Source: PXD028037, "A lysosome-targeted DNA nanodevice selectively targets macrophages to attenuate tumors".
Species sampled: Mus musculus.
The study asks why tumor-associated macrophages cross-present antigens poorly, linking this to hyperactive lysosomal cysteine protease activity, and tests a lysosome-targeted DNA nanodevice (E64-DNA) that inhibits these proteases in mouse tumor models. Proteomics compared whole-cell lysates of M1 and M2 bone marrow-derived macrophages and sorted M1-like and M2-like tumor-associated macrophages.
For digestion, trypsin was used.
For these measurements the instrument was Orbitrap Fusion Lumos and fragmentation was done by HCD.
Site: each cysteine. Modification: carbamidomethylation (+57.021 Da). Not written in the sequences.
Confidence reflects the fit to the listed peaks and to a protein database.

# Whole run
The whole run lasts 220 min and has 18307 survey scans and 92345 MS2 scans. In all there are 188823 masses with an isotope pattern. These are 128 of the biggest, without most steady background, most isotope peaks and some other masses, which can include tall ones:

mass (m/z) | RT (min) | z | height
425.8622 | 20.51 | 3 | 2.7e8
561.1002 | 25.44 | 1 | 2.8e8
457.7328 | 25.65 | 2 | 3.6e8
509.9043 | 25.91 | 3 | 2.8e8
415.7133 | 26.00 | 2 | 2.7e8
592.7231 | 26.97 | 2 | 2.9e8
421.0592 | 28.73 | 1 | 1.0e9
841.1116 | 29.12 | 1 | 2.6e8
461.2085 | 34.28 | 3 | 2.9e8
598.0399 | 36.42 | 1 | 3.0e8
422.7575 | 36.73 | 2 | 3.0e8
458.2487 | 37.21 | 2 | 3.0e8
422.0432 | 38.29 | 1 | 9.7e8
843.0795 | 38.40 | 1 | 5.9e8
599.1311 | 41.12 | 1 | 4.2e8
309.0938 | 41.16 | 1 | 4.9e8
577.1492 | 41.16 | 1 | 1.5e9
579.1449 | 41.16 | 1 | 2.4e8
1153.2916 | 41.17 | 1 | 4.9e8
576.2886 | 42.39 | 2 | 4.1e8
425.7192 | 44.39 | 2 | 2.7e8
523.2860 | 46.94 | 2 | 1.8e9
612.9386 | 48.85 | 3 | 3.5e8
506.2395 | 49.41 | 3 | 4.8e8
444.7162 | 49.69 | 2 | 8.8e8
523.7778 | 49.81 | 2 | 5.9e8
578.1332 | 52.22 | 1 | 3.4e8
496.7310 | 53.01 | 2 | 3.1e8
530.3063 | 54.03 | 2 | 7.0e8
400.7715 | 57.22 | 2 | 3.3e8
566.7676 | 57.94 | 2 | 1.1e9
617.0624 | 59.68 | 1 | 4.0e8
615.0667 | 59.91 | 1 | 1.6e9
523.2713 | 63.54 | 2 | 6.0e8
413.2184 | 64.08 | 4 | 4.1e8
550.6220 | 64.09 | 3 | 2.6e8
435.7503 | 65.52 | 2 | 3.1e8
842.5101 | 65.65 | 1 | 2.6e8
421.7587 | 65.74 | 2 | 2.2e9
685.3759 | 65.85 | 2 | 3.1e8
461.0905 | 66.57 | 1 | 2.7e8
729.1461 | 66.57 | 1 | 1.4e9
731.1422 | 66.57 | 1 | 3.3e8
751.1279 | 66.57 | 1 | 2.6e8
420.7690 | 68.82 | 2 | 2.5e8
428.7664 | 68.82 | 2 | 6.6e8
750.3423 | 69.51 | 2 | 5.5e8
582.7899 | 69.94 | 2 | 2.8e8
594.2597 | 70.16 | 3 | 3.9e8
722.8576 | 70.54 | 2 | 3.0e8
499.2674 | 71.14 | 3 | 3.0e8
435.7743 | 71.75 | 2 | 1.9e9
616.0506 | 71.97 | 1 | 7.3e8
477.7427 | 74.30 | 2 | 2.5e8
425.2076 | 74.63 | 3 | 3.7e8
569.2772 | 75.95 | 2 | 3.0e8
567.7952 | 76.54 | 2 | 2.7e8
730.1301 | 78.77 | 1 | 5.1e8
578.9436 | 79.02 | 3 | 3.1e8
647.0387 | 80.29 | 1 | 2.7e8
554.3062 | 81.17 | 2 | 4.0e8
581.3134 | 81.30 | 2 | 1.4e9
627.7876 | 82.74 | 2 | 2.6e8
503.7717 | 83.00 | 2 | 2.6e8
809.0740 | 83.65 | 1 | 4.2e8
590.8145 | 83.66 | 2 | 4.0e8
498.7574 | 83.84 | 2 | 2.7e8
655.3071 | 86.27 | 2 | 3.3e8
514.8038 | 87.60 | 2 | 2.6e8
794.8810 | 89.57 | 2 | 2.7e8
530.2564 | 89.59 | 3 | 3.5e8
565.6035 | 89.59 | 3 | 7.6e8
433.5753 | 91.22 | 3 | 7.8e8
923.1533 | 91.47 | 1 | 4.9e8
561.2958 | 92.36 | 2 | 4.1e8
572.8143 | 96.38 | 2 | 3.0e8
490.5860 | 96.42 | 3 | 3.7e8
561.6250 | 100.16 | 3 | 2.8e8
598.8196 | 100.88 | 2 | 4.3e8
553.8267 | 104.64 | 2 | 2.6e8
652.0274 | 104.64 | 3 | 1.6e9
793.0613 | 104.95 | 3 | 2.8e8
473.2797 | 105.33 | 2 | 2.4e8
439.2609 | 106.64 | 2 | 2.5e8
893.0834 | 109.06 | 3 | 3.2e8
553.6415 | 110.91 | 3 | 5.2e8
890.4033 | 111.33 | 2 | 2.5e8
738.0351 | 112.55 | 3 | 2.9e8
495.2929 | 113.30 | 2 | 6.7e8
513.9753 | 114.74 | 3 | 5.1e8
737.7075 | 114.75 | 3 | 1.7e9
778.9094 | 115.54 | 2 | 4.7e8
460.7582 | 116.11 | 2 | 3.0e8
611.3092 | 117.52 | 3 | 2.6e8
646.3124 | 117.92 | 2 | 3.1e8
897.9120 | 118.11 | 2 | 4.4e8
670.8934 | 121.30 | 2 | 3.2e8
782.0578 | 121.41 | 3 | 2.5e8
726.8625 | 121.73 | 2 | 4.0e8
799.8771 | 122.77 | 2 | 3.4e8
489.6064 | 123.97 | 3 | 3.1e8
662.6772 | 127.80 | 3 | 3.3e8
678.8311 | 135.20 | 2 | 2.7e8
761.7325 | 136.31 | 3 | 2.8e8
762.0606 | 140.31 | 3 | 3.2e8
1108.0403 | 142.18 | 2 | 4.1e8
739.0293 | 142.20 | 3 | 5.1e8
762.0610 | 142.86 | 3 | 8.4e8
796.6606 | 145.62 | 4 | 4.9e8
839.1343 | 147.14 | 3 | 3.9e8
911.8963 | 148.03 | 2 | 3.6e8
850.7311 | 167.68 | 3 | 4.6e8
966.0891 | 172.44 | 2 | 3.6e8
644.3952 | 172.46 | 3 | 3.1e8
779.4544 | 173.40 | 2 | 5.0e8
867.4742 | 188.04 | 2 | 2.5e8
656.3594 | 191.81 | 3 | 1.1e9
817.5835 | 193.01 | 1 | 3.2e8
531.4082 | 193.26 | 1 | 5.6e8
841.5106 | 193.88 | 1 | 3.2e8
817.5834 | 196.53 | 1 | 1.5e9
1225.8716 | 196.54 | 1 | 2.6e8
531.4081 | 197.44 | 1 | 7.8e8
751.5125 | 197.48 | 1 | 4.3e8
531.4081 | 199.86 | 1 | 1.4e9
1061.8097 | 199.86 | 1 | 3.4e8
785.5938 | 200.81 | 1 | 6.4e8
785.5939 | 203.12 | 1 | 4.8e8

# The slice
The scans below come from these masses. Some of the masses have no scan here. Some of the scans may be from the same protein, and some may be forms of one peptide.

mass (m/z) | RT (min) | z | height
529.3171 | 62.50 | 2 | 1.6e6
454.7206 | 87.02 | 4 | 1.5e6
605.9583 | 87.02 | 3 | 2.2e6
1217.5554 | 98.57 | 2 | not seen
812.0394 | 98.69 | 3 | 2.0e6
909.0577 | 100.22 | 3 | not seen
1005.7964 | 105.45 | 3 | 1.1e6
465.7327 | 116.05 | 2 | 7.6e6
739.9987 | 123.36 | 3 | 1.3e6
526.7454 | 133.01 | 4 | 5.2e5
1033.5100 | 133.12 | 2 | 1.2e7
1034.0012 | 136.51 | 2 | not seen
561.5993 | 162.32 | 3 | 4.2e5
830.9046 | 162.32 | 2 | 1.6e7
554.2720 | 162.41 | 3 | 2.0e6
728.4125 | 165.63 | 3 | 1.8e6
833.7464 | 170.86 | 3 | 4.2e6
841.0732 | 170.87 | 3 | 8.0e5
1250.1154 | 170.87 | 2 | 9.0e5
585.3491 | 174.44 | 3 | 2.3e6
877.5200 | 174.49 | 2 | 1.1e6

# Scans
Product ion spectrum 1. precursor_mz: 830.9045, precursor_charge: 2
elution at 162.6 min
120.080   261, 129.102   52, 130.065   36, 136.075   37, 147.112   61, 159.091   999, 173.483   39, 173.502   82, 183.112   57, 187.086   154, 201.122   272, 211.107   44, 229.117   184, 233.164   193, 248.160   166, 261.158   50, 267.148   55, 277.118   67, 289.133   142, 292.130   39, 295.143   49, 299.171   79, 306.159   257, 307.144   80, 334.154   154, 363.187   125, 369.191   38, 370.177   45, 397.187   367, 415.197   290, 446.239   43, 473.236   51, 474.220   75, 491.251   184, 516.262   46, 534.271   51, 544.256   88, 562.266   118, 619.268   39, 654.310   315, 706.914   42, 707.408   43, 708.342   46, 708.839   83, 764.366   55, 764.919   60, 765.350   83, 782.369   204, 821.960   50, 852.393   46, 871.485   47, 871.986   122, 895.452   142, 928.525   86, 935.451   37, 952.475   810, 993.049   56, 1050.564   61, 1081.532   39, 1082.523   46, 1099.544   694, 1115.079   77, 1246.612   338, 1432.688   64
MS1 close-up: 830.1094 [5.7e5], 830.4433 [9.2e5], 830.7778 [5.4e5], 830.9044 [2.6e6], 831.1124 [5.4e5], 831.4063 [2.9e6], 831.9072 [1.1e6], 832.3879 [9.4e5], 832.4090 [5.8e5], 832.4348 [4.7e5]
Best hit: EVWFFGLQYQDTK
Reliability: very strong, 99%
Fragment assignments: imm. F at 120.080 | y1-H2O at 129.102 | imm. Y at 136.075 | y1 at 147.112 | imm. W at 159.091 | a2 at 201.122 | b2-H2O at 211.107 | b2 at 229.117 | y2 at 248.160 | int(FF-CO) at 267.148 | int(QY) at 292.130 | int(FF) at 295.143 | int(GLQ) at 299.171 | int(WF-CO) at 306.159 | int(WF) at 334.154 | y3 at 363.187 | b3-H2O at 397.187 | b3 at 415.197 | int(FGLQ) at 446.239 | y4-H2O at 473.236 | y4-NH3 at 474.220 | y4 at 491.251 | a4 at 534.271 | b4-H2O at 544.256 | b4 at 562.266 | y5 at 654.310 | y11-NH3²⁺ at 708.342 | y6-H2O at 764.366 | y6-NH3 at 765.350 | y6 at 782.369 | y7 at 895.452 | y8-NH3 at 935.451 | y8 at 952.475 | y9-H2O at 1081.532 | y9-NH3 at 1082.523 | y9 at 1099.544 | y10 at 1246.612 | y11 at 1432.688

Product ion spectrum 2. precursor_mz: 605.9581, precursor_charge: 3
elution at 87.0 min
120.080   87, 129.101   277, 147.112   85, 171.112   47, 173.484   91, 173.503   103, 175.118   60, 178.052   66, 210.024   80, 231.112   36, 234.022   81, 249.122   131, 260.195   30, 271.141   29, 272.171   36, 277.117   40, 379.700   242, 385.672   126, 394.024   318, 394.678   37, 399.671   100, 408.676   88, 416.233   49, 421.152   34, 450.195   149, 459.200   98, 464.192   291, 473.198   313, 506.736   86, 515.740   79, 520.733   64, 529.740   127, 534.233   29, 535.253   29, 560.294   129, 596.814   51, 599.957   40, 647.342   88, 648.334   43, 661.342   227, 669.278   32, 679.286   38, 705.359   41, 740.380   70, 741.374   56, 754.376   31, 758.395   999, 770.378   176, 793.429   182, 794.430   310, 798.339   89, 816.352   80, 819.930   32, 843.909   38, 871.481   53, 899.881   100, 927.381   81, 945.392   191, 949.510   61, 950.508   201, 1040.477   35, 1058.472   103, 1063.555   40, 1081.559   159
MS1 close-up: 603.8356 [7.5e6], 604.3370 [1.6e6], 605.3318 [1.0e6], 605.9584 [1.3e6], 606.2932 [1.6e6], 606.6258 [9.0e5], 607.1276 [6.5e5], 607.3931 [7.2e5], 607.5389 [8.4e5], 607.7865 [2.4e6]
Best hit: EFMDRHEIPTAQWR
Reliability: very strong, 99%
Fragment assignments: imm. F at 120.080 | y1 at 175.118 | a2 at 249.122 | b2 at 277.117 | y6²⁺ at 379.700 | b6-H2O²⁺ at 399.671 | b6²⁺ at 408.676 | b7-H2O²⁺ at 464.192 | b7²⁺ at 473.198 | b8-H2O²⁺ at 520.733 | b8²⁺ at 529.740 | y4 at 560.294 | p-H2O³⁺ at 599.957 | y10²⁺ at 647.342 | y5 at 661.342 | b5 at 679.286 | y6-H2O at 740.380 | y6-NH3 at 741.374 | y6 at 758.395 | y12²⁺ at 770.378 | b6-H2O at 798.339 | b6 at 816.352 | y13²⁺ at 843.909 | y7 at 871.481 | b7-H2O at 927.381 | b7 at 945.392 | b8 at 1058.472

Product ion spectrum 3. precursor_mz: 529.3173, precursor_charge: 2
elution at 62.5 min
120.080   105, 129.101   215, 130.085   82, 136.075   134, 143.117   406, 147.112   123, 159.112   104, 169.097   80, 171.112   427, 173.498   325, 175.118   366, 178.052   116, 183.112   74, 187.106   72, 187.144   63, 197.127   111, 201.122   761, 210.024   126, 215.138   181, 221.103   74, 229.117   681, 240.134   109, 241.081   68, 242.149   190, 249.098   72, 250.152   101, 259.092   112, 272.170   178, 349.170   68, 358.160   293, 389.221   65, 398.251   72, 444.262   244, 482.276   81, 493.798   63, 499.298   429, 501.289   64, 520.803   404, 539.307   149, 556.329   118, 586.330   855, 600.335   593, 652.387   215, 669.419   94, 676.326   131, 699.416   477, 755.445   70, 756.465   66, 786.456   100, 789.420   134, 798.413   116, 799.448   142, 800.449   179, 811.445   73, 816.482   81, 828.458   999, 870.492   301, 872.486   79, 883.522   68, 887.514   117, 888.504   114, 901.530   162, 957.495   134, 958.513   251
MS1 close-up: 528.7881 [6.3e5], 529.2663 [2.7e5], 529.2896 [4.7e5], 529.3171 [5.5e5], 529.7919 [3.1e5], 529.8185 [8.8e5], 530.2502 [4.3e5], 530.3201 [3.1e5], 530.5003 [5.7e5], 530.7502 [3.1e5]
Best hit: AVAFLQRPR
Reliability: very strong, 99%
Fragment assignments: imm. F at 120.080 | a2 at 143.117 | b2 at 171.112 | y1 at 175.118 | b3 at 242.149 | y2 at 272.170 | b4 at 389.221 | int(LQR) at 398.251 | y7²⁺ at 444.262 | y8²⁺ at 493.798 | p-NH3²⁺ at 520.803 | y4-NH3 at 539.307 | y4 at 556.329 | y5-NH3 at 652.387 | y5 at 669.419 | b7 at 786.456 | y6-NH3 at 799.448 | y6 at 816.482 | y7-NH3 at 870.492 | b8 at 883.522 | y7 at 887.514

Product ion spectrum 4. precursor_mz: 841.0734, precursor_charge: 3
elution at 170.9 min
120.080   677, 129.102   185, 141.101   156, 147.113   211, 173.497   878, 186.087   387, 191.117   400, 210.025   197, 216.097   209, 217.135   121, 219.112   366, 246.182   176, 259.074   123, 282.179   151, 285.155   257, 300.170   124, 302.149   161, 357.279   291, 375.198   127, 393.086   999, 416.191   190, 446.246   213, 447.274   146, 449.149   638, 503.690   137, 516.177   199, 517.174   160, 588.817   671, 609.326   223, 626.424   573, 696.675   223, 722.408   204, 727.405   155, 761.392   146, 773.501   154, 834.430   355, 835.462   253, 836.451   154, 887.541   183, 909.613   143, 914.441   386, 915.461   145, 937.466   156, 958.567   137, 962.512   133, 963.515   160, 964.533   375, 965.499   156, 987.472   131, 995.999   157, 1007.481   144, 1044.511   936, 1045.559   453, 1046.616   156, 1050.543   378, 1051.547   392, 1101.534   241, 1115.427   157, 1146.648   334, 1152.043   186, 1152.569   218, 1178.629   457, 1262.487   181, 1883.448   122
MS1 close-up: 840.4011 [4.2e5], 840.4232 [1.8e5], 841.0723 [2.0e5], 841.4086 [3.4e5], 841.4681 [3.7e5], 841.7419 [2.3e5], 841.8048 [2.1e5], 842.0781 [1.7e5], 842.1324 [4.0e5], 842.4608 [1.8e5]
Best hit: AFTNPEDACSFITSANFPALVVK, carrying a sodium ion in place of a proton (+21.982 Da) at an undetermined site
Reliability: strong, 90%
Fragment assignments: imm. F at 120.080 | y1-H2O at 129.102 | y1 at 147.113 | a2 at 191.117 | b2 at 219.112 | y2 at 246.182 | b3-H2O at 302.149 | b4-H2O at 416.191 | y6 at 626.424 | y7 at 773.501 | y8 at 887.541 | y9 at 958.567 | y18-NH3²⁺ at 987.472 | y18²⁺ at 995.999 | y19²⁺ at 1044.511 | y20²⁺ at 1101.534 | b10 at 1115.427 | y11 at 1146.648 | y21²⁺ at 1152.043 | b11 at 1262.487

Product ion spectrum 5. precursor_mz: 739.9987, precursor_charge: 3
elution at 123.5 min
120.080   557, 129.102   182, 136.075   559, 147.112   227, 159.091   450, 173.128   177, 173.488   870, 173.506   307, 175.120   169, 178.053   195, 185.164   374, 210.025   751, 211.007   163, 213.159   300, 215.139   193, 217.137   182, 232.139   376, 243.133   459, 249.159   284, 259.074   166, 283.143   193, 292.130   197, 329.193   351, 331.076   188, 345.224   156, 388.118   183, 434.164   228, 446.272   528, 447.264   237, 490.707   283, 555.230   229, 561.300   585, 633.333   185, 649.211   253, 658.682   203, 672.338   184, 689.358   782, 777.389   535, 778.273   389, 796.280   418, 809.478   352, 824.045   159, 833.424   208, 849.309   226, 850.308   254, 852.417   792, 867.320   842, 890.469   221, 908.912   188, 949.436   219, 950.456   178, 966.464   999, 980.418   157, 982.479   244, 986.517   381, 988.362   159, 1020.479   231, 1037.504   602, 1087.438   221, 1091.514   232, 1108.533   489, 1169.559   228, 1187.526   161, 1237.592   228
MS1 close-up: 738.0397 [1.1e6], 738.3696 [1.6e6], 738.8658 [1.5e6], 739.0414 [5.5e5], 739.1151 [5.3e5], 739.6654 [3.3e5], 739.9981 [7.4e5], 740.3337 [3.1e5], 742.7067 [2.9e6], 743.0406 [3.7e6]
Best hit: no peptide assigned
Seems to contain ions of: EM(+15.99)EENFALEAANYQDTIGR, charge 3, m/z 739.66; its peaks: y1 at 175.120 | y2 at 232.139 | y3 at 345.224 | y4 at 446.272 | y5 at 561.300 | b5 at 649.211 | y6 at 689.358 | b6 at 796.280 | y7 at 852.417 | b7 at 867.320 | y8 at 966.464 | y9 at 1037.504 | y10 at 1108.533

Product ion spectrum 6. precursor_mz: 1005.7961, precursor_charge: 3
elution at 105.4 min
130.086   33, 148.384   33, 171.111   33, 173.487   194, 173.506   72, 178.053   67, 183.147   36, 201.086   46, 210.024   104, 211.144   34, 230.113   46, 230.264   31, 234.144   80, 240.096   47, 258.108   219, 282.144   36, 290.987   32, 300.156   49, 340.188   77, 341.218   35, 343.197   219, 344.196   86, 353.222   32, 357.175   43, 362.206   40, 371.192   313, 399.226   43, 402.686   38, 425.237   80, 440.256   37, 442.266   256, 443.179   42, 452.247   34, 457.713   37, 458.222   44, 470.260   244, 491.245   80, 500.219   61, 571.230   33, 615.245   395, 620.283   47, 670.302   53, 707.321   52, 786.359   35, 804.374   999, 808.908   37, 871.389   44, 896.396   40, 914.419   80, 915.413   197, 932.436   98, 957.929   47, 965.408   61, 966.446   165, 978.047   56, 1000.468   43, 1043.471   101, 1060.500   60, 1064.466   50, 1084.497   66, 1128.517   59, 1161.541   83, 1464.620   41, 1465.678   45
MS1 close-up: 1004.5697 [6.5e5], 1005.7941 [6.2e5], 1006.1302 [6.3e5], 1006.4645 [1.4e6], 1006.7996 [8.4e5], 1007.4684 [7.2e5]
Best hit: AEGLVPLECDPPSSVSDTTQQPSEEQSK
Reliability: very strong, 99%
Fragment assignments: y1-NH3 at 130.086 | int(GL) at 171.111 | int(PL-CO) at 183.147 | b2 at 201.086 | int(PL) at 211.144 | a3 at 230.113 | y2 at 234.144 | b3-H2O at 240.096 | b3 at 258.108 | int(PPS) at 282.144 | int(EGL) at 300.156 | int(PLE) at 340.188 | a4 at 343.197 | y3-H2O at 344.196 | y3 at 362.206 | b4 at 371.192 | int(EGLV) at 399.226 | y7²⁺ at 402.686 | a5 at 442.266 | int(PSEE) at 443.179 | b5-H2O at 452.247 | y8-H2O²⁺ at 457.713 | int(PSSVS) at 458.222 | b5 at 470.260 | y4 at 491.245 | int(PLEC) at 500.219 | int(PLECD) at 615.245 | y5 at 620.283 | y6 at 707.321 | y7-H2O at 786.359 | y7 at 804.374 | y8-H2O at 914.419 | y8-NH3 at 915.413 | y8 at 932.436 | y18-NH3²⁺ at 957.929 | y18²⁺ at 966.446 | y9-NH3 at 1043.471 | y9 at 1060.500 | b10 at 1084.497 | y10 at 1161.541 | y13 at 1464.620

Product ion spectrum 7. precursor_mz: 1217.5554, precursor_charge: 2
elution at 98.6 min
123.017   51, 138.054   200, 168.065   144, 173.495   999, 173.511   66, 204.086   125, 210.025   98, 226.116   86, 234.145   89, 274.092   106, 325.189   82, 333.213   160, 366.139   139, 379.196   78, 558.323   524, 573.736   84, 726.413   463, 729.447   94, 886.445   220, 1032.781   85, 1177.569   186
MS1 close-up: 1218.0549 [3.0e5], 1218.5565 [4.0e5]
Best hit: LLDGDEGPNTGGMGAYCPAPQVSK
Reliability: strong, 90%
Fragment assignments: int(PQ) at 226.116 | y2 at 234.145 | int(PQV) at 325.189 | y3 at 333.213 | y5 at 558.323 | y7 at 726.413 | y8 at 886.445 | y11 at 1177.569

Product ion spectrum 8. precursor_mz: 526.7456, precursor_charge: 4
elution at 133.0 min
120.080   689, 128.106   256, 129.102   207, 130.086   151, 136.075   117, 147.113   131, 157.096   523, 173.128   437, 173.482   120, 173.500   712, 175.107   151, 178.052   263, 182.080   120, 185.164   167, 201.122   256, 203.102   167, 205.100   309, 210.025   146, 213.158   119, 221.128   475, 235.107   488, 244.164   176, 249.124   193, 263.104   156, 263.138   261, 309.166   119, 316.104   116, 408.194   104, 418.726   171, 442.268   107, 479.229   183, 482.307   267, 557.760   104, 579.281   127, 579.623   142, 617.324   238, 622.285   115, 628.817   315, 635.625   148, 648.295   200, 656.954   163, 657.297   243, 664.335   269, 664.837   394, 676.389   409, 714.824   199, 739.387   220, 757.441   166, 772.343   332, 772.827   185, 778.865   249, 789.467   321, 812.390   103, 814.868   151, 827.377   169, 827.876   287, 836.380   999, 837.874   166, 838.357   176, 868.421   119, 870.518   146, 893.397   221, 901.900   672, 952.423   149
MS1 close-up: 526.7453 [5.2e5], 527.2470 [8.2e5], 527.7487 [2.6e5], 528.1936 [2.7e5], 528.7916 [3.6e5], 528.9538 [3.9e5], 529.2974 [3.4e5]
Best hit: VTTMDAELEFAIQPNTTGK with a calcium ion in place of two protons (+37.947 Da); the site is not settled
Reliability: weak, 40%
Fragment assignments: imm. F at 120.080 | y1-H2O at 129.102 | y1-NH3 at 130.086 | y1 at 147.113 | a2 at 173.128 | b2 at 201.122 | y6²⁺ at 309.166 | y6 at 617.324 | y11²⁺ at 622.285 | y14²⁺ at 778.865 | y15-H2O²⁺ at 827.377 | y15-H2O²⁺ 13C at 827.876 | y15²⁺ at 836.380 | y16²⁺ at 901.900 | y17²⁺ at 952.423

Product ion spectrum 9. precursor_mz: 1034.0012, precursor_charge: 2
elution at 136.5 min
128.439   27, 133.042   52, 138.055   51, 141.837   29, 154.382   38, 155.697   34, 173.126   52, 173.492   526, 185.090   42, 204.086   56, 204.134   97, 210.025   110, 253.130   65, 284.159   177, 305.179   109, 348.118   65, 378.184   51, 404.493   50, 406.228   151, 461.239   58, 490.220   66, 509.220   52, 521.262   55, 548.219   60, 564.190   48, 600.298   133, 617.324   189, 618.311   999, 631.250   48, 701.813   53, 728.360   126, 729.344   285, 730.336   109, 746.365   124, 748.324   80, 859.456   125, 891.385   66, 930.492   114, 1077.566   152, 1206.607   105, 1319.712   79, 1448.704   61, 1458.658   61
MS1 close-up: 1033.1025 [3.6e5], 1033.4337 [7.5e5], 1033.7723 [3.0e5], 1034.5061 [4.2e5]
Best hit: VTTMDAELEFAIQPN(+0.98)TTGK
Reliability: very strong, 99%
Fragment assignments: a2 at 173.126 | y2 at 204.134 | b3-H2O at 284.159 | y3 at 305.179 | y4 at 406.228 | int(LEFA) at 461.239 | y5 at 521.262 | y6-H2O at 600.298 | y6 at 618.311 | y7-H2O at 728.360 | y7-NH3 at 729.344 | y7 at 746.365 | b7 at 748.324 | y8 at 859.456 | y9 at 930.492 | y10 at 1077.566 | y11 at 1206.607 | y13 at 1448.704

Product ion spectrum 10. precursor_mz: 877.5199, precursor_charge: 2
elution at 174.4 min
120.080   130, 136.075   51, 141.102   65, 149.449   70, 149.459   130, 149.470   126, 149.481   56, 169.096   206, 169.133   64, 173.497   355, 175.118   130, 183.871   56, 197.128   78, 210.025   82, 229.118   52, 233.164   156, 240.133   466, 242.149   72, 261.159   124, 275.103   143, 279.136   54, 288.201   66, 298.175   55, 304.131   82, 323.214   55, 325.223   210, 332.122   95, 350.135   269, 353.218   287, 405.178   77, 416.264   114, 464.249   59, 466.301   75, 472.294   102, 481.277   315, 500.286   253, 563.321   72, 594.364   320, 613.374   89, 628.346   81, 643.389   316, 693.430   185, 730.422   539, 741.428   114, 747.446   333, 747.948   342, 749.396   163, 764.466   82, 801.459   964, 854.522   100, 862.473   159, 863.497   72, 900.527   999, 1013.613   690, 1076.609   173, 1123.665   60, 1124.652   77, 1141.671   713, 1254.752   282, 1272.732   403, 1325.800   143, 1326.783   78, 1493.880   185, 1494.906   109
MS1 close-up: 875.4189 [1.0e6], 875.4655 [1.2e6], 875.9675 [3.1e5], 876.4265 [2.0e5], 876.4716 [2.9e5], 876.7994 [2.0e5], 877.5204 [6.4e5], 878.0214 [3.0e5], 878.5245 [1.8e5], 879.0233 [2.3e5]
Best hit: IFPAALQLVASGAVQLR
Reliability: very strong, 99%
Fragment assignments: imm. F at 120.080 | int(PA-CO) at 141.102 | int(PA) at 169.096 | y1 at 175.118 | a2 at 233.164 | int(PAA) at 240.133 | int(LQ) at 242.149 | b2 at 261.159 | y2 at 288.201 | int(PAAL) at 353.218 | y3 at 416.264 | a5 at 472.294 | int(PAALQ) at 481.277 | b5 at 500.286 | int(PAALQL) at 594.364 | b6 at 613.374 | y6 at 643.389 | y7 at 730.422 | b7 at 741.428 | y15²⁺ at 747.446 | y15²⁺ 13C at 747.948 | y8 at 801.459 | b8 at 854.522 | y9 at 900.527 | y10 at 1013.613 | y11-H2O at 1123.665 | y11-NH3 at 1124.652 | y11 at 1141.671 | y12 at 1254.752 | y13 at 1325.800 | y15 at 1493.880

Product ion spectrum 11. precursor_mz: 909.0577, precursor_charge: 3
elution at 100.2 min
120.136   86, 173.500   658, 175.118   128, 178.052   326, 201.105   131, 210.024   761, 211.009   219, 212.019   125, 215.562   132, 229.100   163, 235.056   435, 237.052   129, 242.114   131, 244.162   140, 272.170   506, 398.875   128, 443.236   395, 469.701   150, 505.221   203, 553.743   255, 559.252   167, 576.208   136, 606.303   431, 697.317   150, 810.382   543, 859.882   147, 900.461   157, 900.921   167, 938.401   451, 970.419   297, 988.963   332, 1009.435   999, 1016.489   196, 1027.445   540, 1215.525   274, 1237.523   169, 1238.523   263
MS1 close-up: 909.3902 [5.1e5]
Best hit: (+42.01)-AQETNHSQAPMLCSTGCGFYGNPR
Reliability: very strong, 99%
Fragment assignments: y1 at 175.118 | int(PM-CO) at 201.105 | int(PM) at 229.100 | b2 at 242.114 | y2 at 272.170 | y4 at 443.236 | b8²⁺ at 469.701 | b9²⁺ at 505.221 | b10²⁺ at 553.743 | y5 at 606.303 | y7 at 810.382 | b8 at 938.401 | y8 at 970.419 | b9 at 1009.435 | y9 at 1027.445 | y11 at 1215.525 | b11 at 1237.523

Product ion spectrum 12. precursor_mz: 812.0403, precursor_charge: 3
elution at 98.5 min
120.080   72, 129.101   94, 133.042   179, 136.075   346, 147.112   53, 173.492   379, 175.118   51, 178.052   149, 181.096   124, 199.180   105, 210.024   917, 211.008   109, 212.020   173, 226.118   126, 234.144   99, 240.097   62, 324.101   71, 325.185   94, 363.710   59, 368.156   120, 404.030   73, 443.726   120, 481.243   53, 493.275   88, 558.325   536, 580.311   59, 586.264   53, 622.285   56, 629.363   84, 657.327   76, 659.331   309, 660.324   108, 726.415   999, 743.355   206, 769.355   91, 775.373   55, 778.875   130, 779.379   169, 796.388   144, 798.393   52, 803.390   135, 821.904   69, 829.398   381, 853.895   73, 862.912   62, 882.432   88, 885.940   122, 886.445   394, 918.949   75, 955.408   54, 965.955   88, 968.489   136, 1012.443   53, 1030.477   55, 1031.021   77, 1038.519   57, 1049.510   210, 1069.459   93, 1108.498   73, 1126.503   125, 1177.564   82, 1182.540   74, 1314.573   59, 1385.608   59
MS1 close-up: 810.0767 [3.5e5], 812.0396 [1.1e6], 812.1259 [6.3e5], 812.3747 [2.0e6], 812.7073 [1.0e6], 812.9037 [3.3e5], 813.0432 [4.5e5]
Same neutral mass as scan 7, in a different charge state and at about the same time. Shared peaks include scan 7's y2, y5, y7, y8 and y11.
Best hit: LLDGDEGPNTGGMGAYCPAPQVSK
Reliability: very strong, 99%
Fragment assignments: y1-H2O at 129.101 | imm. C(cam) at 133.042 | imm. Y at 136.075 | y1 at 147.112 | a2 at 199.180 | y2 at 234.144 | int(PQV) at 325.185 | y7²⁺ at 363.710 | y8²⁺ at 443.726 | int(PAPQV) at 493.275 | y5 at 558.325 | int(PAPQVS) at 580.311 | y6 at 629.363 | y7 at 726.415 | y8 at 886.445 | y9 at 1049.510 | b12-H2O at 1108.498 | b12 at 1126.503 | y11 at 1177.564 | b14 at 1314.573 | b15 at 1385.608

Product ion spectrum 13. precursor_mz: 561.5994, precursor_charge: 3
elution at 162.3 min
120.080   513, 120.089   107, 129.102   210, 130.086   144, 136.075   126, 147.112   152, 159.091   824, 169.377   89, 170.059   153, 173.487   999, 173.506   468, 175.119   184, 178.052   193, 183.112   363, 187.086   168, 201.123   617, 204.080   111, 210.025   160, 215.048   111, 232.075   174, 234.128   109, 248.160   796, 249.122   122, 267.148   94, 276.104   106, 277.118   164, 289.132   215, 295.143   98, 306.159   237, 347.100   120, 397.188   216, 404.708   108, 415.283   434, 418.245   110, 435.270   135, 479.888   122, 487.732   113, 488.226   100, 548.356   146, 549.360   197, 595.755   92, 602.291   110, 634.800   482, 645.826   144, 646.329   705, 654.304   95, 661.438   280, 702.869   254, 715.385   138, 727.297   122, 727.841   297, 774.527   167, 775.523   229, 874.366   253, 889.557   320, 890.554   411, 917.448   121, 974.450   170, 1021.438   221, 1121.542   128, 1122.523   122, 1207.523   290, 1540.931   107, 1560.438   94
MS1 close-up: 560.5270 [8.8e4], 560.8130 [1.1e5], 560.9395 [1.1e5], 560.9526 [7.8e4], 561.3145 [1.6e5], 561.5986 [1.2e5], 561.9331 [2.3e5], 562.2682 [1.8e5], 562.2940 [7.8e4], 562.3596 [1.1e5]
Relative to scan 1, this peptide measures about 21.98 Da heavier. Recurring here: that scan's y1 and y2. Shifted by that mass: scan 1's y7 to 917.448, y8 to 974.450, y9 to 1121.542.
Best hit: EVWFFGLQYQDTK with a sodium ion in place of a proton (+21.982 Da); the site is not settled
Reliability: strong, 90%
Fragment assignments: imm. F at 120.080 | y1-H2O at 129.102 | y1-NH3 at 130.086 | imm. Y at 136.075 | y1 at 147.112 | imm. W at 159.091 | a2 at 201.123 | y2 at 248.160 | b3-H2O at 397.188 | y8²⁺ at 487.732 | y10²⁺ at 634.800 | y11²⁺ at 727.841 | y7 at 917.448 | y8 at 974.450 | y9 at 1121.542

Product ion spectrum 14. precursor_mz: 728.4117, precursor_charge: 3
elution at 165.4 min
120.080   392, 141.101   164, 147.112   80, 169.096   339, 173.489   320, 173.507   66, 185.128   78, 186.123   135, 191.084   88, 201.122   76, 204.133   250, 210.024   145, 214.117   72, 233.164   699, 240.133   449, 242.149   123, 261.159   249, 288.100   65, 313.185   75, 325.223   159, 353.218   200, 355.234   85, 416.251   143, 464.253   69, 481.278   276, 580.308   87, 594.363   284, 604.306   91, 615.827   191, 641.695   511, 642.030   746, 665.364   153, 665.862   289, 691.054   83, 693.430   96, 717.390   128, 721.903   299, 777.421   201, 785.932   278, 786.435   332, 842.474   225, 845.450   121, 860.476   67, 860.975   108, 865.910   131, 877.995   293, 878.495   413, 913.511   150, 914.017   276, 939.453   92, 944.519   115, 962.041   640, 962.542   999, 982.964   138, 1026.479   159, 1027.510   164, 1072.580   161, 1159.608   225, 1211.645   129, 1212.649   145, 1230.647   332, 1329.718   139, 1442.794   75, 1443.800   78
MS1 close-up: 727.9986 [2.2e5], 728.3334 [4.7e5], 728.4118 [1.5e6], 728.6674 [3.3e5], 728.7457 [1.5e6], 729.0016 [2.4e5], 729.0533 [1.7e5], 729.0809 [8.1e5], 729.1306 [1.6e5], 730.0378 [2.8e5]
Compared with scan 10, this peptide measures about 429.19 Da heavier. Recurring here: that scan's b2. Shifted by that mass: scan 10's y1 to 604.306 (y5 here), y2 to 717.390 (y6 here), y3 to 845.450 (y7 here), y6 to 1072.580 (y10 here), y7 to 1159.608 (y11 here).
Best hit: IFPAALQLVASGAVQLREDGK
Reliability: very strong, 99%
Fragment assignments: imm. F at 120.080 | int(PA-CO) at 141.101 | y1 at 147.112 | int(PA) at 169.096 | int(AL) at 185.128 | y2-H2O at 186.123 | y2 at 204.133 | a2 at 233.164 | int(PAA) at 240.133 | int(LQ) at 242.149 | b2 at 261.159 | int(ALQ) at 313.185 | int(PAAL) at 353.218 | int(LQL) at 355.234 | y8-NH3²⁺ at 464.253 | int(PAALQ) at 481.278 | y11²⁺ at 580.308 | int(PAALQL) at 594.363 | y5 at 604.306 | y12²⁺ at 615.827 | y19³⁺ at 641.695 | y19³⁺ 13C at 642.030 | y13²⁺ at 665.364 | y6 at 717.390 | y14²⁺ at 721.903 | y15-NH3²⁺ at 777.421 | y15²⁺ at 785.932 | y15²⁺ 13C at 786.435 | y16²⁺ at 842.474 | y7 at 845.450 | y17²⁺ at 877.995 | y17²⁺ 13C at 878.495 | y18²⁺ at 913.511 | y18²⁺ 13C at 914.017 | y8 at 944.519 | y19²⁺ at 962.041 | y19²⁺ 13C at 962.542 | y10 at 1072.580 | y11 at 1159.608 | y12 at 1230.647 | y13 at 1329.718 | y14 at 1442.794 | y14 13C at 1443.800

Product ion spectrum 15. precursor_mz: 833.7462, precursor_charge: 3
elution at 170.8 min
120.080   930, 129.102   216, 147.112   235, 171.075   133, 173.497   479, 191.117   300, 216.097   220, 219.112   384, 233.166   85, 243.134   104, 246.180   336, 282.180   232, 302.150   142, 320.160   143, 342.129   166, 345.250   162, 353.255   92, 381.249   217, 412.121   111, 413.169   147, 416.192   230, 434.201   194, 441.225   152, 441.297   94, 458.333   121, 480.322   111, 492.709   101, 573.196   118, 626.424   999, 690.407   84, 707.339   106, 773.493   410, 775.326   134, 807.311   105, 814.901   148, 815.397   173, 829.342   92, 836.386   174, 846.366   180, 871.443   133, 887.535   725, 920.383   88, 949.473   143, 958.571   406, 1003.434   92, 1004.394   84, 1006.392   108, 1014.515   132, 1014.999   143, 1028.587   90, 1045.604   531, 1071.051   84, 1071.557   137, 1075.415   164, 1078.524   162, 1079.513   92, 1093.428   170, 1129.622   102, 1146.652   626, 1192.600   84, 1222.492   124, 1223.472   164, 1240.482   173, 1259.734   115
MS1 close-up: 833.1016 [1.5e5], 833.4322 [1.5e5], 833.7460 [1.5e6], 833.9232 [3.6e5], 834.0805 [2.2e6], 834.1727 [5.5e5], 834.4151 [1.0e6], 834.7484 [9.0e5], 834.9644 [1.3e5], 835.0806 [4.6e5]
Compared with scan 4, this peptide measures about 21.98 Da lighter. Shared peaks include scan 4's b2, y1, y2, y6, y7, y8, y9 and y11. Shifted by that mass: scan 4's b10 to 1093.428, b11 to 1240.482.
Best hit: AFTNPEDACSFITSANFPALVVK
Reliability: very strong, 99%
Fragment assignments: imm. F at 120.080 | y1-H2O at 129.102 | y1 at 147.112 | a2 at 191.117 | int(TN) at 216.097 | b2 at 219.112 | y2 at 246.180 | int(PAL) at 282.180 | b3-H2O at 302.150 | b3 at 320.160 | int(PED) at 342.129 | y3 at 345.250 | int(PALV) at 381.249 | int(PEDA) at 413.169 | b4-H2O at 416.192 | b4 at 434.201 | y4 at 458.333 | int(PEDAC) at 573.196 | y6 at 626.424 | y7 at 773.493 | b7 at 775.326 | b8-NH3 at 829.342 | b8 at 846.366 | y8 at 887.535 | y9 at 958.571 | b9 at 1006.392 | y10-NH3 at 1028.587 | y10 at 1045.604 | b10-H2O at 1075.415 | b10 at 1093.428 | y11-NH3 at 1129.622 | y11 at 1146.652 | b11-H2O at 1222.492 | b11-NH3 at 1223.472 | b11 at 1240.482 | y12 at 1259.734

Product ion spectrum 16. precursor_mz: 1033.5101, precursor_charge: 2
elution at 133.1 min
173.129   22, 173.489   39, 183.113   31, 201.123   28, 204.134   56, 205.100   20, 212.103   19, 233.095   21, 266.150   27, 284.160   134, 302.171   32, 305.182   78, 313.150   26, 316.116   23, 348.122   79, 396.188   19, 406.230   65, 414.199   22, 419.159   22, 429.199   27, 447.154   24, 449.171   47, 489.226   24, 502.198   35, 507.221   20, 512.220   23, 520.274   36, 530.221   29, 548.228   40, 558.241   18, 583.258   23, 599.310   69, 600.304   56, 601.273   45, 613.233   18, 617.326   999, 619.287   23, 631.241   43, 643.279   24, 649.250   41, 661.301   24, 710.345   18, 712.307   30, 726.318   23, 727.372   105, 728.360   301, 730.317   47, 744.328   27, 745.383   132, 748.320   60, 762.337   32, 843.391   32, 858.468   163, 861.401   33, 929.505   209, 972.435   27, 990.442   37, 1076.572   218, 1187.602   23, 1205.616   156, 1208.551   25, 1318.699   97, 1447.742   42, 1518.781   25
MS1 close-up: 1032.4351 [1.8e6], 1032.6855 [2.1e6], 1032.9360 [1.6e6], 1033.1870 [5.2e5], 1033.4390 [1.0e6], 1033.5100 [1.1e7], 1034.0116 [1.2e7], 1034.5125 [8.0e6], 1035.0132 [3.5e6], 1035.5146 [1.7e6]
Relative to scan 9, this peptide measures about 0.98 Da lighter. Recurring here: scan 9's b7, y2, y3 and y4. Moved by the same mass: that scan's y5 to 520.274, y6 to 617.326, y7 to 745.383, y8 to 858.468, y9 to 929.505.
Best hit: VTTMDAELEFAIQPNTTGK
Reliability: very strong, 99%
Fragment assignments: a2 at 173.129 | b2-H2O at 183.113 | b2 at 201.123 | y2 at 204.134 | int(TM-CO) at 205.100 | int(PN) at 212.103 | int(TM) at 233.095 | b3-H2O at 284.160 | b3 at 302.171 | y3 at 305.182 | int(PNT) at 313.150 | int(DAE) at 316.116 | int(TMD) at 348.122 | y4 at 406.230 | int(PNTT) at 414.199 | int(TMDA) at 419.159 | int(DAEL) at 429.199 | int(MDAE) at 447.154 | int(TTMD) at 449.171 | y5 at 520.274 | y6-H2O at 599.310 | y6-NH3 at 600.304 | y6 at 617.326 | y7-H2O at 727.372 | y7-NH3 at 728.360 | y7 at 745.383 | b7 at 748.320 | b8-H2O at 843.391 | y8 at 858.468 | b8 at 861.401 | y9 at 929.505 | b9-H2O at 972.435 | b9 at 990.442 | y10 at 1076.572 | y11-H2O at 1187.602 | y11 at 1205.616 | b11 at 1208.551 | y12 at 1318.699 | y13 at 1447.742 | y14 at 1518.781

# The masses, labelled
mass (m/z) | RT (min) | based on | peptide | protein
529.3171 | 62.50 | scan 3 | AVAFLQRPR | Gart
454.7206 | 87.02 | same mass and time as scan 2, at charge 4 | EFMDRHEIPTAQWR | Gart
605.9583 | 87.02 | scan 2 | EFMDRHEIPTAQWR | Gart
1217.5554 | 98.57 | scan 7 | LLDGDEGPNTGGMGAYCPAPQVSK | Gart
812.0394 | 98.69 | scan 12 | LLDGDEGPNTGGMGAYCPAPQVSK | Gart
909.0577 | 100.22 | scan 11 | (+42.01)-AQETNHSQAPMLCSTGCGFYGNPR | Zfand6
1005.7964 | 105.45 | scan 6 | AEGLVPLECDPPSSVSDTTQQPSEEQSK | Zfand6
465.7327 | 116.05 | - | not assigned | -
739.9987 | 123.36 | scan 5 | not assigned | -
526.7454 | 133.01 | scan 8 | VTTMDAELEFAIQPNTTGK with a calcium ion in place of two protons (+37.947 Da) (unlocalised) (only a guess) | Msn (or a close relative), if the peptide is right
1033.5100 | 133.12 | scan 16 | VTTMDAELEFAIQPNTTGK | Msn (or a close relative)
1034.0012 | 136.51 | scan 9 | VTTMDAELEFAIQPN(+0.98)TTGK | Msn (or a close relative)
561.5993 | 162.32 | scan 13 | EVWFFGLQYQDTK, carrying a sodium ion in place of a proton (+21.982 Da) at an undetermined site | Msn
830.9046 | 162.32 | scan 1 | EVWFFGLQYQDTK | Msn
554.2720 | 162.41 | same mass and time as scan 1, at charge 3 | EVWFFGLQYQDTK | Msn
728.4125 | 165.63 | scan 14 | IFPAALQLVASGAVQLREDGK | Gart
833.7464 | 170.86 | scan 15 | AFTNPEDACSFITSANFPALVVK | Gart
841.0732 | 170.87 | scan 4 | AFTNPEDACSFITSANFPALVVK with a sodium ion in place of a proton (+21.982 Da); the site is not settled | Gart
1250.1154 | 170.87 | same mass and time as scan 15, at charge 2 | AFTNPEDACSFITSANFPALVVK | Gart
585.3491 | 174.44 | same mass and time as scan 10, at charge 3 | IFPAALQLVASGAVQLR | Gart
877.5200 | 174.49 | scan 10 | IFPAALQLVASGAVQLR | Gart

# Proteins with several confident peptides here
- Scans 1, 9, 13 and 16: 2 peptides of Moesin (Msn, P26041). These scans cover residues 9-27 and 41-53 of its 577 residues. 1 of the peptides could also come from a close relative. Scan 8 may belong here too.
- Scans 2, 3, 4, 7, 10, 12, 14 and 15: 6 peptides of Trifunctional purine biosynthetic protein adenosine-3 (Gart, Q64737). These scans cover residues 112-148, 221-244, 425-433 and 983-1003 of its 1010 residues.
- Scans 6 and 11: 2 peptides of AN1-type zinc finger protein 6 (Zfand6, Q9DCH6). These scans cover residues 2-25 and 125-152 of its 223 residues.